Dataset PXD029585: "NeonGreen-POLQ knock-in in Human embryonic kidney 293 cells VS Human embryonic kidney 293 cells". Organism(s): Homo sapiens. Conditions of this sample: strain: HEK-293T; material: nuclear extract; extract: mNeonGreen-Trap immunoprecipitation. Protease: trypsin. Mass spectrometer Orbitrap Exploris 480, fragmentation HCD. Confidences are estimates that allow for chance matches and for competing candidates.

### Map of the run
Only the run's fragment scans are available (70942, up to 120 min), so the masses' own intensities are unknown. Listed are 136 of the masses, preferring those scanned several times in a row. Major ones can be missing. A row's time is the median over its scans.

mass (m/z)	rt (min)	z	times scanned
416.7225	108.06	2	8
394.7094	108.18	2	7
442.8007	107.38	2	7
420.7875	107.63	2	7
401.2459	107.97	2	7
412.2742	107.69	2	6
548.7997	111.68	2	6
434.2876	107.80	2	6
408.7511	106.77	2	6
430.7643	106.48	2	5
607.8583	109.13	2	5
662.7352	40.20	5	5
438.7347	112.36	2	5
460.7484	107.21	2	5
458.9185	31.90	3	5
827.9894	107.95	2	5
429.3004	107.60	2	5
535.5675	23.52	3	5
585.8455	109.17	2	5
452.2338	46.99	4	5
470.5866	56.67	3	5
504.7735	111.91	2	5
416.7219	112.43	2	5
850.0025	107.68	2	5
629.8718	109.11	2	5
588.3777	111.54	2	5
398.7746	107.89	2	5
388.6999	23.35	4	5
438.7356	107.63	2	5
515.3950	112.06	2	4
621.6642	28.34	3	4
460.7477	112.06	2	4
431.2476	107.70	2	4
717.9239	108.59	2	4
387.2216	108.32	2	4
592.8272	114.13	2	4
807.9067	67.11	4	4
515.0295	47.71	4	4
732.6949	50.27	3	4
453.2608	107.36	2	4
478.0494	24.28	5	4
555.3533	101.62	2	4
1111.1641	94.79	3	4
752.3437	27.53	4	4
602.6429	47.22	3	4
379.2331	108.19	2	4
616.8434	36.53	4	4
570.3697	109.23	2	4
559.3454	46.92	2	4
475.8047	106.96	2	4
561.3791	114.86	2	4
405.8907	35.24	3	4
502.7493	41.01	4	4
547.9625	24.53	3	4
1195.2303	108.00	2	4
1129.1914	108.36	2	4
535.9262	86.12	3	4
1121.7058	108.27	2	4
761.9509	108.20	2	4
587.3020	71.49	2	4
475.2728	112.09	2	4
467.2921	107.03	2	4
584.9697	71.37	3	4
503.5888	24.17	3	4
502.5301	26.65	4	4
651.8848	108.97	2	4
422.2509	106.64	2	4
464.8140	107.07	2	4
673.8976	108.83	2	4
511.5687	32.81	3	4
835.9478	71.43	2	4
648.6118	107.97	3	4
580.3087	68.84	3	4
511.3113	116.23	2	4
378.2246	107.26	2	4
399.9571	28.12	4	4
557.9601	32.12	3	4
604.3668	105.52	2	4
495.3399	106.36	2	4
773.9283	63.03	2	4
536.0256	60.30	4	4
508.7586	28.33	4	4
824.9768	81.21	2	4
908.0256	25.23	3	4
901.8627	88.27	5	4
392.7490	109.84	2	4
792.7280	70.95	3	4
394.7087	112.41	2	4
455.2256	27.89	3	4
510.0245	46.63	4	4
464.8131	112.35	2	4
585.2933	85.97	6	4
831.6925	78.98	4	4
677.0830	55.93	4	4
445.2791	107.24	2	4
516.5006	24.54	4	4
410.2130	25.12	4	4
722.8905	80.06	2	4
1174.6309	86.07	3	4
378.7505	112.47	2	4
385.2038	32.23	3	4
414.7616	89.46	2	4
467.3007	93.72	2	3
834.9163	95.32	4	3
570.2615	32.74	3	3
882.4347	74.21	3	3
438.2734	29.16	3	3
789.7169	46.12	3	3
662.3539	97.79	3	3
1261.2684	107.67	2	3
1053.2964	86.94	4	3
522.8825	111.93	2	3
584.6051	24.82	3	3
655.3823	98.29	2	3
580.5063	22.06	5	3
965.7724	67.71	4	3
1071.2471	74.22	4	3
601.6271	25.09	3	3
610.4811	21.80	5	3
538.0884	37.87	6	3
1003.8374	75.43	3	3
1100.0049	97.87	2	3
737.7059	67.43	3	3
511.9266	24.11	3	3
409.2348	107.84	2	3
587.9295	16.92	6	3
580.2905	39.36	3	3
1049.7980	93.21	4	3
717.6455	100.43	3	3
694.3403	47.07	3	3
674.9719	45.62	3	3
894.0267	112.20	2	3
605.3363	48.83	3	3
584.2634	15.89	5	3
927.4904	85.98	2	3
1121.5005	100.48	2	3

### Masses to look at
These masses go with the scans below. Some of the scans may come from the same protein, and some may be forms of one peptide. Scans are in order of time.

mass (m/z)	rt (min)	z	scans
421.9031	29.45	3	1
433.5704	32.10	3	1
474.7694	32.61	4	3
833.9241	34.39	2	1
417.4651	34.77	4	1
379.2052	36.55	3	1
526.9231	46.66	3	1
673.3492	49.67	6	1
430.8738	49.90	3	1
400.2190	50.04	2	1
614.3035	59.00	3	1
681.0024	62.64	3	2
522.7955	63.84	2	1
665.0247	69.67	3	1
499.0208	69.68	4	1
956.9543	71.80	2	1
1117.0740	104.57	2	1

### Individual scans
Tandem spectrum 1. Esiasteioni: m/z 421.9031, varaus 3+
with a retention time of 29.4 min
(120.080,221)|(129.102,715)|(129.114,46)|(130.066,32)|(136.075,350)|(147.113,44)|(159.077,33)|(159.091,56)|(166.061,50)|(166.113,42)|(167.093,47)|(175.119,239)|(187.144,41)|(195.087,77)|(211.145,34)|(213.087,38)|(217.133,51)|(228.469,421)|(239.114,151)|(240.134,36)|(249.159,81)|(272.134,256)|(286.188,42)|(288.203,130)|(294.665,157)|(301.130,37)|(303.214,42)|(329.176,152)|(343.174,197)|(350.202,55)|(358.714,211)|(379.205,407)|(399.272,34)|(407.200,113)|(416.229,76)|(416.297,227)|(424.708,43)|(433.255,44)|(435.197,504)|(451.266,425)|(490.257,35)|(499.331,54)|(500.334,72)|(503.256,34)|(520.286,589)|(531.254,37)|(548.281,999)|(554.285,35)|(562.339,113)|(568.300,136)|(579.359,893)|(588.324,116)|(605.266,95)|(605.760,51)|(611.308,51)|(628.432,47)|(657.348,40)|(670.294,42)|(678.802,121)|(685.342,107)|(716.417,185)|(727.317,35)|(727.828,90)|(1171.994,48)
Peak identities:
- y1 +K, 147.113
- y2 +R, 303.214
- y3 +I, 416.297
- y4 +Y, 579.359
- y5 +H, 716.417
- y5^2, 358.714
- b2 +RD, 272.134
- b3 +Y, 435.197
- b4 +L, 548.281
- b5 +H, 685.342
- b5^2, 343.174
- b6^2 +Y, 424.708
- y1-H2O, 129.102
- y2-NH3, 286.188
- y3-NH3, 399.272
- y4-NH3, 562.339
- y5-NH3^2, 350.202
- b4-NH3, 531.254
- a1, 129.114
- a3, 407.200
- a4, 520.286
- a5, 657.348
- prec-NH3^3, 416.229
- int. HY, 301.130
- int. YIR, 433.255
- imm. Y, 136.075
ID: RDYLHYIRK
Probability: 0.99

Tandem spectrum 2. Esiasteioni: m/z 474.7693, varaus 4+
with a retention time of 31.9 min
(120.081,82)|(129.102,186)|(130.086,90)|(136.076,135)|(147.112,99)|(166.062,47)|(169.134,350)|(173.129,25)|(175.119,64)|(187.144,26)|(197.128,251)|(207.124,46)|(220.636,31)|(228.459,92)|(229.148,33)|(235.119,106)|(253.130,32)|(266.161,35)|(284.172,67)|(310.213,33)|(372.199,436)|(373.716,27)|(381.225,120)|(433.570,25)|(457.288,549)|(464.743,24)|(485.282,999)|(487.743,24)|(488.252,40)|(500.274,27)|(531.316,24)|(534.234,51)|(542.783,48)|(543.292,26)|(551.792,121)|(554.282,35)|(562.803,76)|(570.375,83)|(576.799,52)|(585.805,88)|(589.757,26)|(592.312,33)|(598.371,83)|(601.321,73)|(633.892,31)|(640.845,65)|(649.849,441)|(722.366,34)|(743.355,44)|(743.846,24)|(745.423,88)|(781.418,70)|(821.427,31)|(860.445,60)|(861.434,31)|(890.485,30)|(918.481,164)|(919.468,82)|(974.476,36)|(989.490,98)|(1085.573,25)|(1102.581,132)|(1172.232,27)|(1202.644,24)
Peak identities:
- y1 +K, 147.112
- y2 +H, 284.172
- y3 +P, 381.225
- y6 +ARH, 745.423
- y7 +D, 860.445
- y8 +E, 989.490
- y9 +I, 1102.581
- y9^2, 551.792
- y10^2 +V, 601.321
- y11^2 +P, 649.849
- y11^3, 433.570
- b3 +RTN, 372.199
- b4 +I, 485.282
- b5 +I, 598.371
- y1-H2O, 129.102
- y1-NH3, 130.086
- y2-H2O, 266.161
- y4-H2O, 500.274
- y9-H2O^2, 542.783
- y10-H2O^2, 592.312
- y11-H2O^2, 640.845
- a4, 457.288
- a5, 570.375
- int. PV-CO, 169.134
- int. PV, 197.128
- int. HP-CO, 207.124
- int. HP, 235.119
- int. IPV, 310.213
- int. PVIED, 554.282
ID: RTNIIPVIEDARHPHK
Probability: 0.99

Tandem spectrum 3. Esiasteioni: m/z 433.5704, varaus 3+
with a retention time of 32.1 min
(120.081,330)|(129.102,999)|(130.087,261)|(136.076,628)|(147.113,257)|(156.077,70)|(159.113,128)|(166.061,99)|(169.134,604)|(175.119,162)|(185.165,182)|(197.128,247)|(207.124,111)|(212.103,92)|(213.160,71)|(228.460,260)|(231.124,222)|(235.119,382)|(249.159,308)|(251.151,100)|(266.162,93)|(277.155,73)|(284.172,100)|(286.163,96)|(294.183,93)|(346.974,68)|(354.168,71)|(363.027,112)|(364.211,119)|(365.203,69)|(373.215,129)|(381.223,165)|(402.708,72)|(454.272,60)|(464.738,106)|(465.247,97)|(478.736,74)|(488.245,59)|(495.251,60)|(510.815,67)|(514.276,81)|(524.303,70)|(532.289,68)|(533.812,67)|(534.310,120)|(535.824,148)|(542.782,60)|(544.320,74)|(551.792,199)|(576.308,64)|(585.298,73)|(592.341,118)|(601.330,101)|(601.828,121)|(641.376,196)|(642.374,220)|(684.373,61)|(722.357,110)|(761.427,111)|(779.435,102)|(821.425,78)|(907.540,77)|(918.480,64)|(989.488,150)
Compared with scan 2, this peptide measures about 597.36 Da lighter. The peaks in common include that scan's y1, y2, y3, y8, y9^2 and y10^2.
Peak identities:
- y1 +K, 147.113
- y2 +H, 284.172
- y3 +P, 381.223
- y6^2 +ARH, 373.215
- y8 +ED, 989.488
- y8^2, 495.251
- y9^2 +I, 551.792
- y10^2 +V, 601.330
- b2 +PV, 197.128
- b8, 918.480
- y1-H2O, 129.102
- y1-NH3, 130.087
- y2-H2O, 266.162
- y9-H2O^2, 542.782
- a2, 169.134
- int. ARH, 365.203
- y10^2 13C, 601.828
ID: PVIEDARHPHK
Probability: 0.99

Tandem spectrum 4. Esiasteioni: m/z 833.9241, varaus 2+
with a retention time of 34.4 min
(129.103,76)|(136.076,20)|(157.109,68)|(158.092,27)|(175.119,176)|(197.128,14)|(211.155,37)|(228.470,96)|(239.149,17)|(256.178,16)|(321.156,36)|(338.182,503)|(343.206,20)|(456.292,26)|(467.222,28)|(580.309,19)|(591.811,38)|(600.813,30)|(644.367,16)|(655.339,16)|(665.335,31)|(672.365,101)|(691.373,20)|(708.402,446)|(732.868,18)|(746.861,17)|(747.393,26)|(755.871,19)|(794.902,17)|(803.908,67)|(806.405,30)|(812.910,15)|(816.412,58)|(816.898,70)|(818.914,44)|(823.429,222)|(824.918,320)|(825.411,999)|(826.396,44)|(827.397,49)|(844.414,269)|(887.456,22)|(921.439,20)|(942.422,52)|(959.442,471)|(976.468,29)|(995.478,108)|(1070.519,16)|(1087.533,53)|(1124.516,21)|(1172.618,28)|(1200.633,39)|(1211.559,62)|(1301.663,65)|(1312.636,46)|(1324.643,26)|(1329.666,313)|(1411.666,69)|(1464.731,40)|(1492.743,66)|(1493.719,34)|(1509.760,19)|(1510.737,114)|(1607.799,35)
Peak identities:
- y1 +R, 175.119
- y2 +Y, 338.182
- y3 +E, 467.222
- y4 +I, 580.309
- y5 +K, 708.402
- y6 +D, 823.429
- y8 +GD, 995.478
- y9 +E, 1124.516
- y10 +S, 1211.559
- y11 +I, 1324.643
- y12 +S, 1411.666
- y13 +V, 1510.737
- y13^2, 755.871
- b2 +RV, 256.178
- b3 +S, 343.206
- b4 +I, 456.292
- b6 +SE, 672.365
- b8 +GD, 844.414
- b9 +D, 959.442
- b10 +K, 1087.533
- b11 +I, 1200.633
- b11^2, 600.813
- b12 +E, 1329.666
- b12^2, 665.335
- b13 +Y, 1492.743
- b13^2, 746.861
- y1-H2O, 157.109
- y1-NH3, 158.092
- y2-NH3, 321.156
- y5-NH3, 691.373
- y6-NH3, 806.405
- y7-NH3, 921.439
- y13-NH3, 1493.719
- b2-NH3, 239.149
- b6-NH3, 655.339
- b8-H2O, 826.396
- b8-NH3, 827.397
- b9-NH3, 942.422
- b10-NH3, 1070.519
- b11-H2O^2, 591.811
- b12-NH3, 1312.636
- a6, 644.367
- a11, 1172.618
- a12, 1301.663
- a13, 1464.731
- prec-H2O^2, 824.918
- prec-NH3^2, 825.411
- imm. Y, 136.076
ID: RVSISEGDDKIEYR
Probability: 0.99

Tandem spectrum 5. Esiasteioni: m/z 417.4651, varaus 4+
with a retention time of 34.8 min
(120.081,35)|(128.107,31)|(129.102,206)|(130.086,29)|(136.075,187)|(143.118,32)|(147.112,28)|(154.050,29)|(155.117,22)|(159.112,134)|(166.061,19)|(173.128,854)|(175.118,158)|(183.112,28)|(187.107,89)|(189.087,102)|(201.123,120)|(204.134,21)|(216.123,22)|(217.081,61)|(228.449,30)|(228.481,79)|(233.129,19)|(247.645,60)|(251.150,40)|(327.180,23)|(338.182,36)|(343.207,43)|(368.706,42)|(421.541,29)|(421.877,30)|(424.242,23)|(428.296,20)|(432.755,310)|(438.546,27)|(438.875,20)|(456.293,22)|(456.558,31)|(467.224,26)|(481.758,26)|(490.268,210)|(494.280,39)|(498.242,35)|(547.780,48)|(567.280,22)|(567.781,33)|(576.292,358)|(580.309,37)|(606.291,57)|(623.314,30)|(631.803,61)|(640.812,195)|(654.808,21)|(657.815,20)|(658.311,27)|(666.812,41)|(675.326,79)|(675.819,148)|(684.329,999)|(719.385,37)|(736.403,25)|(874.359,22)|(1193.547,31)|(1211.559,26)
The same neutral mass and time as scan 4, whose b3, b4, y2, y3, y4 and y10 recur. So this is probably the same peptide, although on its own this scan gives no match.
Peak identities: none made
ID: no peptide assigned

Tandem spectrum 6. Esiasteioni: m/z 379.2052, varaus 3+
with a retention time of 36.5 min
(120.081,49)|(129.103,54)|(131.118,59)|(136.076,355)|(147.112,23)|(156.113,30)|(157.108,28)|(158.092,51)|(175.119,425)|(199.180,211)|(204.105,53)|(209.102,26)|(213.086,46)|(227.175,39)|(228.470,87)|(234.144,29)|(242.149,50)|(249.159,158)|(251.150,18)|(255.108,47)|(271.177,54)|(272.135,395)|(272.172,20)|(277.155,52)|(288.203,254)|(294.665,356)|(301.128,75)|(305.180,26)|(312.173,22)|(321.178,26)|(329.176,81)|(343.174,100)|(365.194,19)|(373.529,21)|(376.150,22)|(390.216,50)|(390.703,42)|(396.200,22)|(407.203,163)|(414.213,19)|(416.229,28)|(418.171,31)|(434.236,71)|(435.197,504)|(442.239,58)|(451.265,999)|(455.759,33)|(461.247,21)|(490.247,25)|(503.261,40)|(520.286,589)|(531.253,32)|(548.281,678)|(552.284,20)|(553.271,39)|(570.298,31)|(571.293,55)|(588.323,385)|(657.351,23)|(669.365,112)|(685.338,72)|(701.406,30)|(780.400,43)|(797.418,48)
Relative to scan 1, the neutral mass is about 128.09 Da lighter. Shared peaks include scan 1's b2, b3, b4, b5 and b5^2. Moved by the same mass, divided by the ion's charge: scan 1's y2 to 175.119 (y1 here), y3 to 288.203 (y2 here), y4 to 451.265 (y3 here), y5 to 588.323 (y4 here), y5^2 to 294.665 (y4^2 here).
Peak identities:
- y1 +R, 175.119
- y2 +I, 288.203
- y3 +Y, 451.265
- y4 +H, 588.323
- y4^2, 294.665
- y5 +L, 701.406
- y7^2 +DY, 490.247
- b2 +RD, 272.135
- b3 +Y, 435.197
- b4 +L, 548.281
- b5 +H, 685.338
- b5^2, 343.174
- y1-H2O, 157.108
- y1-NH3, 158.092
- y2-NH3, 271.177
- y3-NH3, 434.236
- y4-NH3, 571.293
- b2-NH3, 255.108
- b3-NH3, 418.171
- b4-NH3, 531.253
- a3, 407.203
- a4, 520.286
- prec-NH3^3, 373.529
- int. YL-CO, 249.159
- int. LH, 251.150
- int. YL, 277.155
- int. HY, 301.128
- int. YLH, 414.213
- imm. Y, 136.076
ID: RDYLHYIR
Probability: 0.99

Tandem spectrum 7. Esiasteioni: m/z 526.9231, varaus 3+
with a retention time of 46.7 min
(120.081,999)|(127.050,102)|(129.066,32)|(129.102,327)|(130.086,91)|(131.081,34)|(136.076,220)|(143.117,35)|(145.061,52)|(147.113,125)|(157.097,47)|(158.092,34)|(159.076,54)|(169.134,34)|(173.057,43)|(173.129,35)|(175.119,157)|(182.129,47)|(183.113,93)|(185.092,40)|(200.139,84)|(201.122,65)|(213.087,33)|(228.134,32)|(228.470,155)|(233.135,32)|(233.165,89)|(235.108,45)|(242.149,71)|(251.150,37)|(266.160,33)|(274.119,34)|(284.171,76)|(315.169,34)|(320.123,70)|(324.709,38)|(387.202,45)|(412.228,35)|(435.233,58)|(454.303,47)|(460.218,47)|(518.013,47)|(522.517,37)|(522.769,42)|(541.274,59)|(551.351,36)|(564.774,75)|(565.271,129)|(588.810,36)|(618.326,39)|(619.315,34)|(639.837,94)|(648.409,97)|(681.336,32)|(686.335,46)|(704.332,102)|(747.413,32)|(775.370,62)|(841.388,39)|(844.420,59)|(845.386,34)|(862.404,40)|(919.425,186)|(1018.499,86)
Peak identities:
- y1 +K, 147.113
- y2 +H, 284.171
- y3 +Q, 412.228
- y4 +E, 541.274
- y5 +Y, 704.332
- y6 +A, 775.370
- y7 +S, 862.404
- y8 +G, 919.425
- y8^2, 460.218
- y9 +V, 1018.499
- b2 +GD, 173.057
- b3 +F, 320.123
- y1-H2O, 129.102
- y1-NH3, 130.086
- y2-H2O, 266.160
- y5-H2O, 686.335
- y7-NH3, 845.386
- y10-H2O^2, 564.774
- y10-NH3^2, 565.271
- a2, 145.061
- int. SA-CO, 131.081
- int. VG, 157.097
- int. SA, 159.076
- int. QV-CO, 200.139
- int. QV, 228.134
- int. AY, 235.108
- int. IQ, 242.149
- imm. F, 120.081
- imm. Y, 136.076
ID: GDFIQVGSAYEQHK
Probability: 0.99

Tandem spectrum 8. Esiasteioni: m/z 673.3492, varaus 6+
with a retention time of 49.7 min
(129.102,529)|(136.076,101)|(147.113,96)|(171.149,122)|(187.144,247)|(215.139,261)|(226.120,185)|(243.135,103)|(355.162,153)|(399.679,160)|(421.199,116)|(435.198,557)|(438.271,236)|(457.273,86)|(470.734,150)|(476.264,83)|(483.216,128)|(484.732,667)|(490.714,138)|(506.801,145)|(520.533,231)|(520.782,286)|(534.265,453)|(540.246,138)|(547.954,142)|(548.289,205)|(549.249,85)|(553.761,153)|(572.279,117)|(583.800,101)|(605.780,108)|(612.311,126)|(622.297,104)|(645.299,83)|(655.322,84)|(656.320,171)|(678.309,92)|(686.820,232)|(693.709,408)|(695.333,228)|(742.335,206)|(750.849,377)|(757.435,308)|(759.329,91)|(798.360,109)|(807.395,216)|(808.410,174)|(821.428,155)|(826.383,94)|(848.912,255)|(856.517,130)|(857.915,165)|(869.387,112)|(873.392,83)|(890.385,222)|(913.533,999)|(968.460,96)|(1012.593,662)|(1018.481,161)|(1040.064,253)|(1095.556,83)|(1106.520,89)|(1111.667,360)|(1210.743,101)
Peak identities:
- y1 +K, 147.113
- y4 +PPP, 438.271
- y6 +YR, 757.435
- y8 +GV, 913.533
- y9 +V, 1012.593
- y9^2, 506.801
- y10 +V, 1111.667
- y18^2, 1040.064
- y18^3, 693.709
- b5, 645.299
- b7 +NM, 890.385
- b8 +K, 1018.481
- b10^2 +PQ, 622.297
- b11^2 +E, 686.820
- b12^2 +Q, 750.849
- b13^2 +L, 807.395
- b14^2 +T, 857.915
- b14^3, 572.279
- y1-H2O, 129.102
- b11-NH3^2, 678.309
- b12-NH3^2, 742.335
- b14-H2O^2, 848.912
- int. LT-CO, 187.144
- int. LT, 215.139
- int. PQ, 226.120
- int. LE, 243.135
- int. PQE, 355.162
- int. GVYR, 476.264
- int. PQEQ, 483.216
- imm. Y, 136.076
ID: KMQQENMKPQEQLTLEPYERDHAVVVGVYRPPPK
Probability: 0.99

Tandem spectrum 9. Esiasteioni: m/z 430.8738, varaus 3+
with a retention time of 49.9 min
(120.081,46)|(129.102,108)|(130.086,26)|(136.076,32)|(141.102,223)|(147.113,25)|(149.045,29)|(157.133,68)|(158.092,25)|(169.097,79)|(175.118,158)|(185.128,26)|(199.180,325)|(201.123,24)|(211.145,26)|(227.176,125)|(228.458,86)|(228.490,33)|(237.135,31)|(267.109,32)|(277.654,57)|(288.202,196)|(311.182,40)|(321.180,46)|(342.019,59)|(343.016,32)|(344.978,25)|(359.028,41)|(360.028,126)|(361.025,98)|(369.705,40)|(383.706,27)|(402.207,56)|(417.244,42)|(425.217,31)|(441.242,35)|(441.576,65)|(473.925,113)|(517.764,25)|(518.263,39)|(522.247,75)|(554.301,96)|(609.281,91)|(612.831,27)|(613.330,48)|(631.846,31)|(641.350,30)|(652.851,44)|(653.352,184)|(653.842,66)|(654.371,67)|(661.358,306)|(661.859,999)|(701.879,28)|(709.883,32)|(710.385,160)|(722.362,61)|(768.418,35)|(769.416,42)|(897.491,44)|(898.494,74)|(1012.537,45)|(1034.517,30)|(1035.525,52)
Peak identities:
- y1 +R, 175.118
- y4 +PCF, 522.247
- y5 +S, 609.281
- y6 +L, 722.362
- y1-NH3, 158.092
- imm. F, 120.081
ID: NMSVHLSPCFR
Probability: 0.90

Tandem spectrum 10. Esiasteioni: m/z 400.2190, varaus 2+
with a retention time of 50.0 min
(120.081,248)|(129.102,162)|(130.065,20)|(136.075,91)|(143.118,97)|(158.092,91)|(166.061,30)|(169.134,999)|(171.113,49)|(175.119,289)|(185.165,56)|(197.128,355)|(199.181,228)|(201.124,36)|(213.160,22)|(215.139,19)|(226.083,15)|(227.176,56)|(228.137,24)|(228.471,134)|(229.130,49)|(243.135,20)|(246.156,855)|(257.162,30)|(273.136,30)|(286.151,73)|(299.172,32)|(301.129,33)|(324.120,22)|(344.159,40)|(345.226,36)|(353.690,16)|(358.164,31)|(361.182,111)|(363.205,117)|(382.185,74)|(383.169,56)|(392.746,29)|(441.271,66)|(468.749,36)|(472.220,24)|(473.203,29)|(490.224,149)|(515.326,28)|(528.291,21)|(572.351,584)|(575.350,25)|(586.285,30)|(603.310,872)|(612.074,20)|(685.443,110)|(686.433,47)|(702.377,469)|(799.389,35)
Peak identities:
- y1 +R, 175.119
- y2 +A, 246.156
- y3 +D, 361.182
- y4 +E, 490.224
- y5 +I, 603.310
- y6 +V, 702.377
- b2 +PV, 197.128
- y1-NH3, 158.092
- y2-NH3, 229.130
- y3-NH3, 344.159
- y4-H2O, 472.220
- y4-NH3, 473.203
- y5-NH3, 586.285
- a2, 169.134
- int. VI-CO, 185.165
- int. VI, 213.160
- int. IE-CO, 215.139
- int. IE, 243.135
ID: PVIEDAR
Probability: 0.80
Alternative assignments: PVLEDAR (0.15)
The sequence fits with Ile and with Leu.

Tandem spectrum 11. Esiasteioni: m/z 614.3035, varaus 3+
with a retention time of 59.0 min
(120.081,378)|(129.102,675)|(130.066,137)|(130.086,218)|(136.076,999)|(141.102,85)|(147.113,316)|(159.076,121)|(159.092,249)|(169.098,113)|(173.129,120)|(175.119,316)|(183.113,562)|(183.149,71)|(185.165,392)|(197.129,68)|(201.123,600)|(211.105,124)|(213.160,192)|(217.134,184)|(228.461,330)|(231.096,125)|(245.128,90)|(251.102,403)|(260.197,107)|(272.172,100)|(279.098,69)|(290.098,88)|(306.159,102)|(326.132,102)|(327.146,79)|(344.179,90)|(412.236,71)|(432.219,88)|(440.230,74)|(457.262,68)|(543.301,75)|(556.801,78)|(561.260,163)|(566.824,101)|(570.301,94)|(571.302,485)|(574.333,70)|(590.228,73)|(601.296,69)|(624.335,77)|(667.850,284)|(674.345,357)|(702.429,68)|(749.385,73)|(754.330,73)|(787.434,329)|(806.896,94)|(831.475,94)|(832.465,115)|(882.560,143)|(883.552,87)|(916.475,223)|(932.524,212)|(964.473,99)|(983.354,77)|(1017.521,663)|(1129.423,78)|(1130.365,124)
Peak identities:
- y1 +K, 147.113
- y2 +L, 260.197
- y4 +QW, 574.333
- y5 +K, 702.429
- y6 +E, 831.475
- y7 +T, 932.524
- y9^2 +SL, 566.824
- y10^2 +D, 624.335
- y11^2 +S, 667.850
- y12^2 +Y, 749.385
- y13^2 +D, 806.896
- y1-H2O, 129.102
- y1-NH3, 130.086
- b2-H2O, 211.105
- b3-H2O, 326.132
- a2, 201.123
- int. SDS, 290.098
- int. LTE, 344.179
- imm. Y, 136.076
- imm. W, 159.092
ID: EVDYSDSLTEKQWLK
Probability: 0.99

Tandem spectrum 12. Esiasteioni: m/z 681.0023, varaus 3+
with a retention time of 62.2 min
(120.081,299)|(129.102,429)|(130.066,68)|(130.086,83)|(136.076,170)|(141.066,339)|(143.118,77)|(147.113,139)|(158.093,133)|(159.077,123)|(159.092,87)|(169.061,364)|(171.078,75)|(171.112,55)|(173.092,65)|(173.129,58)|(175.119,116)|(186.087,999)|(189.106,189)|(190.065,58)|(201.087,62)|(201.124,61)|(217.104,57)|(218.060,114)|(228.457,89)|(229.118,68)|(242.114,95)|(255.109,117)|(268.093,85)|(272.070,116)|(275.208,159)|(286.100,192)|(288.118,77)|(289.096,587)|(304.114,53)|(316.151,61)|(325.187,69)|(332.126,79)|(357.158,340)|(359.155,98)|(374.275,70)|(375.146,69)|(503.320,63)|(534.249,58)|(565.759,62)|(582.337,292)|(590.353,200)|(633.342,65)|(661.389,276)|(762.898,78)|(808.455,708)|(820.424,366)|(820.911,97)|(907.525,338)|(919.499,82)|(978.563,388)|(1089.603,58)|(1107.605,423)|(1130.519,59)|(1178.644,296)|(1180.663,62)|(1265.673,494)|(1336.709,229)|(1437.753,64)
Peak identities:
- y1 +K, 147.113
- y2 +K, 275.208
- y3 +V, 374.275
- y4 +E, 503.320
- y5 +S, 590.353
- y6 +A, 661.389
- y7 +F, 808.455
- y8 +V, 907.525
- y9 +A, 978.563
- y10 +E, 1107.605
- y11 +A, 1178.644
- y12 +S, 1265.673
- y12^2, 633.342
- y13 +A, 1336.709
- y14 +T, 1437.753
- y15^2 +S, 762.898
- b2 +AN, 186.087
- b3 +C, 289.096
- y1-H2O, 129.102
- y1-NH3, 130.086
- y10-H2O, 1089.603
- b2-NH3, 169.061
- b3-NH3, 272.070
- a2, 158.093
- int. AS-H2O, 141.066
- int. AV-CO, 143.118
- int. AS, 159.077
- int. AV, 171.112
- int. TA, 173.092
- int. NC-CO, 190.065
- int. AE, 201.087
- int. ID-CO, 201.124
- int. NC, 218.060
- int. ID, 229.118
- int. SAE, 288.118
- int. DST, 304.114
- int. IDS, 316.151
- int. CID, 332.126
- int. ASAE, 359.155
- imm. F, 120.081
ID: ANCIDSTASAEAVFASEVKK
Probability: 0.99

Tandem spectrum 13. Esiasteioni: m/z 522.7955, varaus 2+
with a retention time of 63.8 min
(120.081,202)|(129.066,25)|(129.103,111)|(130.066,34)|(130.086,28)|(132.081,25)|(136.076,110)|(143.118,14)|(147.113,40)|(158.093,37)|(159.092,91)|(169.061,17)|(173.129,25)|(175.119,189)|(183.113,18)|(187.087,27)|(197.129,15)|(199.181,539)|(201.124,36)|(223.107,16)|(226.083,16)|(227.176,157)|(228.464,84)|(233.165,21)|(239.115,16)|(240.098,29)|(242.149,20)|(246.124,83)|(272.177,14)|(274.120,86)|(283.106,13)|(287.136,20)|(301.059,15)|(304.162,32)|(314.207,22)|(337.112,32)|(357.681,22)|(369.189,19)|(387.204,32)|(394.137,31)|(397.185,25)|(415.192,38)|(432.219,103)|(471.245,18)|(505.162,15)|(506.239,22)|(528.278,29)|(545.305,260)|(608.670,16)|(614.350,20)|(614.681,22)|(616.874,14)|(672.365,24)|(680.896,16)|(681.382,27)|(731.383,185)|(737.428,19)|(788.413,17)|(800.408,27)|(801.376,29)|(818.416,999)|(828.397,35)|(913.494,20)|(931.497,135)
Peak identities:
- y1 +R, 175.119
- y2 +E, 304.162
- y3 +Q, 432.219
- y4 +L, 545.305
- y5 +W, 731.383
- y6 +S, 818.416
- y7 +L, 931.497
- b2 +LL, 227.176
- b3 +S, 314.207
- y1-NH3, 158.093
- y2-NH3, 287.136
- y3-NH3, 415.192
- y4-NH3, 528.278
- y5-NH3^2, 357.681
- y6-H2O, 800.408
- y7-H2O, 913.494
- a2, 199.181
- int. LS-CO, 173.129
- int. LS-H2O, 183.113
- int. LS, 201.124
- int. LQ, 242.149
- int. SW-CO, 246.124
- int. SW, 274.120
- int. LSW-H2O, 369.189
- int. LSW, 387.204
- imm. W, 159.092
ID: LLSWLQER
Probability: 0.99

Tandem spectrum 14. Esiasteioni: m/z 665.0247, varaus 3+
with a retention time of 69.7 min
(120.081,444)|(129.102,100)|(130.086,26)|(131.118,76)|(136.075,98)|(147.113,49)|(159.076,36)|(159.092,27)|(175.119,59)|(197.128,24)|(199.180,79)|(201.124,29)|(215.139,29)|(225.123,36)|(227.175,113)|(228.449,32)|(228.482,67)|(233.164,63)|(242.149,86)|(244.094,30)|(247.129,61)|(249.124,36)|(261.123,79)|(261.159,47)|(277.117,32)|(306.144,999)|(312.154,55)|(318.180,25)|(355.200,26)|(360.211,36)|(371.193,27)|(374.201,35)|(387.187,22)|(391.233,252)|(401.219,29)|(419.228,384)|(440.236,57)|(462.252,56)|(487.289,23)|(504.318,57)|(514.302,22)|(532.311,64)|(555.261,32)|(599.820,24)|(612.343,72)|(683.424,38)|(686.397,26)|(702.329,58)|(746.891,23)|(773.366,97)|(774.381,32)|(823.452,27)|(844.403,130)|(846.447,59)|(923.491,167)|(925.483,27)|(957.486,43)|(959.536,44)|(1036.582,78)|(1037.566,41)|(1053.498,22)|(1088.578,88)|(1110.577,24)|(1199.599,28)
Peak identities:
- y1 +R, 175.119
- y4 +GHA, 440.236
- y5 +D, 555.261
- y6 +F, 702.329
- y7 +A, 773.366
- y7^2, 387.187
- y8 +A, 844.403
- y9 +L, 957.486
- b6, 612.343
- b7^2 +P, 355.200
- b9 +VD, 923.491
- b9^2, 462.252
- b10 +L, 1036.582
- int. PVD, 312.154
- imm. F, 120.081
ID: ALREAAPVDLLAAFDGHAR
Probability: 0.99

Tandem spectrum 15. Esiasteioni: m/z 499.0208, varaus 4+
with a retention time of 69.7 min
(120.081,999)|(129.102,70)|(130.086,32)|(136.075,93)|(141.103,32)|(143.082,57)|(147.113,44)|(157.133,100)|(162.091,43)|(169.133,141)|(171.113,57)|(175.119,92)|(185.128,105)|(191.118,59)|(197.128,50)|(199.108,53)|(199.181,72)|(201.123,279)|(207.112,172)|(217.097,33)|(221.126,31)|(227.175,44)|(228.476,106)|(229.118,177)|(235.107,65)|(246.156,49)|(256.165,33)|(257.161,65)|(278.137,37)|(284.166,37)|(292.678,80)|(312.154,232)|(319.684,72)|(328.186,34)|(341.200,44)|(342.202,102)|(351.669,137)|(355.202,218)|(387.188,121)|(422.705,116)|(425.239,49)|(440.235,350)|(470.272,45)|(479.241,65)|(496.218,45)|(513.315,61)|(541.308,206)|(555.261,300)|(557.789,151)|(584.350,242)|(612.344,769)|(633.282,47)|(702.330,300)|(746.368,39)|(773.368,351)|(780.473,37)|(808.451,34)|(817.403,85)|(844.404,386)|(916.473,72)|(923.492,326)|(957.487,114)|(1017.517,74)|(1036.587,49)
The same neutral mass as scan 14, in a different charge state and at about the same time. The peaks in common include that scan's y1, y4, y5, y6, y7, y7^2, y8 and y9.
Peak identities:
- y1 +R, 175.119
- y2 +A, 246.156
- y4 +GH, 440.235
- y5 +D, 555.261
- y5^2, 278.137
- y6 +F, 702.330
- y6^2, 351.669
- y7 +A, 773.368
- y7^2, 387.188
- y8 +A, 844.404
- y8^2, 422.705
- y9 +L, 957.487
- b2 +AL, 185.128
- b4 +RE, 470.272
- b5 +A, 541.308
- b6 +A, 612.344
- b7^2 +P, 355.202
- b9 +VD, 923.492
- a2, 157.133
- a5, 513.315
- a6, 584.350
- int. AA, 143.082
- int. PV-CO, 169.133
- int. PV, 197.128
- int. LL-CO, 199.181
- int. DL-CO, 201.123
- int. LL, 227.175
- int. DL, 229.118
- int. LAA, 256.165
- int. PVD, 312.154
- int. VDL, 328.186
- int. DLL, 342.202
- int. PVDL, 425.239
- imm. F, 120.081
ID: ALREAAPVDLLAAFDGHAR
Probability: 0.99
Probable second peptide in the scan: FSFPTVALHSMMK, charge 3, m/z 499.25; its peaks: y1 147.113, b2 235.107, y5 633.282, y6 746.368, y7 817.403, y8 916.473, y9 1017.517

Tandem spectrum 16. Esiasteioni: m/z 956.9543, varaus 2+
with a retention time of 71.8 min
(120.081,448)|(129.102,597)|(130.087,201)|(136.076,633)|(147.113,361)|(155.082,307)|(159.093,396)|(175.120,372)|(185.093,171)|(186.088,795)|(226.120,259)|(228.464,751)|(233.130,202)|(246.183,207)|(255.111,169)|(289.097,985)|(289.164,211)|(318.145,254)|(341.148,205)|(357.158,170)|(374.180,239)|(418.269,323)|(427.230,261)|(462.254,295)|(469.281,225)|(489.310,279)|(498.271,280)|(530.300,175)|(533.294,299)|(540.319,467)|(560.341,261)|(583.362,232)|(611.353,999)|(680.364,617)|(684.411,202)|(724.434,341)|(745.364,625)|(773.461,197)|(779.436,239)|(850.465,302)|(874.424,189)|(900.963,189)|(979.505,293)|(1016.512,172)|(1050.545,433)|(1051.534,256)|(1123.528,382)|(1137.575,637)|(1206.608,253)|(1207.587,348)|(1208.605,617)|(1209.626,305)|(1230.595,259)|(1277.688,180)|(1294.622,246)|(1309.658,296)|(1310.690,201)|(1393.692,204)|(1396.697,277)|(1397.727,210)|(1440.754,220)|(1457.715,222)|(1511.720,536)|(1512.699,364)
Against scan 12, this peptide measures about 128.09 Da lighter. Shared peaks include scan 12's b2, b3 and y1. Shifted by that mass: that scan's y3 to 246.183 (y2 here), y5 to 462.254 (y4 here), y6 to 533.294 (y5 here), y7 to 680.364 (y6 here), y8 to 779.436 (y7 here).
Peak identities:
- y1 +K, 147.113
- y2 +V, 246.183
- y4 +SE, 462.254
- y5 +A, 533.294
- y6 +F, 680.364
- y7 +V, 779.436
- y8 +A, 850.465
- y9 +E, 979.505
- y10 +A, 1050.545
- y11 +S, 1137.575
- y12 +A, 1208.605
- y13 +T, 1309.658
- y14 +S, 1396.697
- y15 +D, 1511.720
- b2 +AN, 186.088
- b3 +C, 289.097
- y1-H2O, 129.102
- y1-NH3, 130.087
- imm. F, 120.081
ID: ANCIDSTASAEAVFASEVK
Probability: 0.99

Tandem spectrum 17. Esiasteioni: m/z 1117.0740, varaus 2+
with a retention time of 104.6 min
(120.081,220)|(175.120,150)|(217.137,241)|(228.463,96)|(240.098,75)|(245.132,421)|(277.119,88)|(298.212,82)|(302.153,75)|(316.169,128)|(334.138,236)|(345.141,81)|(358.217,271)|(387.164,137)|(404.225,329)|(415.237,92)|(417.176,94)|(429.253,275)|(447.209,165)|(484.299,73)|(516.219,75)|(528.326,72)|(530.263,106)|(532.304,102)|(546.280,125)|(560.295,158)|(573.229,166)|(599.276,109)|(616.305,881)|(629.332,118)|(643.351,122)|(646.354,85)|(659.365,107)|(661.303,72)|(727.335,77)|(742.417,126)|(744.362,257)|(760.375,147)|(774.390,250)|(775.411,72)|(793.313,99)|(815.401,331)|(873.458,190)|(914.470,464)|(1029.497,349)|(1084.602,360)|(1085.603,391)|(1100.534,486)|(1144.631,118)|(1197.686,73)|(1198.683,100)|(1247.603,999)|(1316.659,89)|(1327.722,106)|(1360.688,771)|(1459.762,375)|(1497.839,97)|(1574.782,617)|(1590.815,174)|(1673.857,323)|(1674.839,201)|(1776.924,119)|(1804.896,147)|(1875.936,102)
Peak identities:
- y1 +R, 175.120
- y3 +QT, 404.225
- y5 +PD, 616.305
- y6 +Q, 744.362
- y7 +A, 815.401
- y8 +V, 914.470
- y9 +D, 1029.497
- y10 +A, 1100.534
- y11 +F, 1247.603
- y12 +I, 1360.688
- y13 +V, 1459.762
- y14 +D, 1574.782
- y15 +V, 1673.857
- y16 +M, 1804.896
- y17 +A, 1875.936
- b2 +ML, 245.132
- b3 +I, 358.217
- b4 +A, 429.253
- b5 +M, 560.295
- b6 +V, 659.365
- b7 +D, 774.390
- b8 +V, 873.458
- y5-NH3, 599.276
- y6-NH3, 727.335
- a2, 217.137
- int. LIA, 298.212
- int. AMV, 302.153
- int. IAM, 316.169
- int. FAD, 334.138
- int. DQT, 345.141
- int. IAMV, 415.237
- imm. F, 120.081
ID: MLIAMVDVIFADVAQPDQTR
Probability: 0.99

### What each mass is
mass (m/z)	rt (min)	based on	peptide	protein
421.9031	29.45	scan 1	RDYLHYIRK	RPS11
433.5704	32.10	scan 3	PVIEDARHPHK	FBL
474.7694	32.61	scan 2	RTNIIPVIEDARHPHK	FBL
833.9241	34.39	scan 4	RVSISEGDDKIEYR	FBL
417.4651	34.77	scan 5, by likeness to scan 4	RVSISEGDDKIEYR	FBL
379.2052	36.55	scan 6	RDYLHYIR	RPS11
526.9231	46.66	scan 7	GDFIQVGSAYEQHK	ITPRIPL2
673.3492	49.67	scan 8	KMQQENMKPQEQLTLEPYERDHAVVVGVYRPPPK	FBL
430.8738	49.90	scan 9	NMSVHLSPCFR	RPS11
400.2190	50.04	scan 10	PVIEDAR (I or L uncertain)	FBL (or a close relative)
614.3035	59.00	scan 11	EVDYSDSLTEKQWLK	SMARCA4
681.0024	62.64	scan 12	ANCIDSTASAEAVFASEVKK	FBL
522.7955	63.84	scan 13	LLSWLQER	ITPRIPL2
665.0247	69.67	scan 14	ALREAAPVDLLAAFDGHAR	ITPRIPL2
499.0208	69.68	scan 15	ALREAAPVDLLAAFDGHAR	ITPRIPL2
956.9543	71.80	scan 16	ANCIDSTASAEAVFASEVK	FBL
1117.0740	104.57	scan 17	MLIAMVDVIFADVAQPDQTR	FBL

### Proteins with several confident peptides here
- Scans 1, 6 and 9: 3 peptides of Small ribosomal subunit protein uS17 (RPS11, P62280). These scans cover residues 90-98 and 108-118 of its 158 residues.
- Scans 2, 3, 4, 8, 10, 12, 16 and 17: 8 peptides of rRNA 2'-O-methyltransferase fibrillarin (FBL, P22087). These scans cover residues 122-135, 207-222, 225-244 and 266-318 of its 321 residues. 1 of the peptides could also come from a close relative.
- Scans 7, 13, 14 and 15: 3 peptides of Inositol 1,4,5-trisphosphate receptor-interacting protein-like 2 (ITPRIPL2, Q3MIP1). These scans cover residues 154-167, 358-365 and 471-489 of its 535 residues.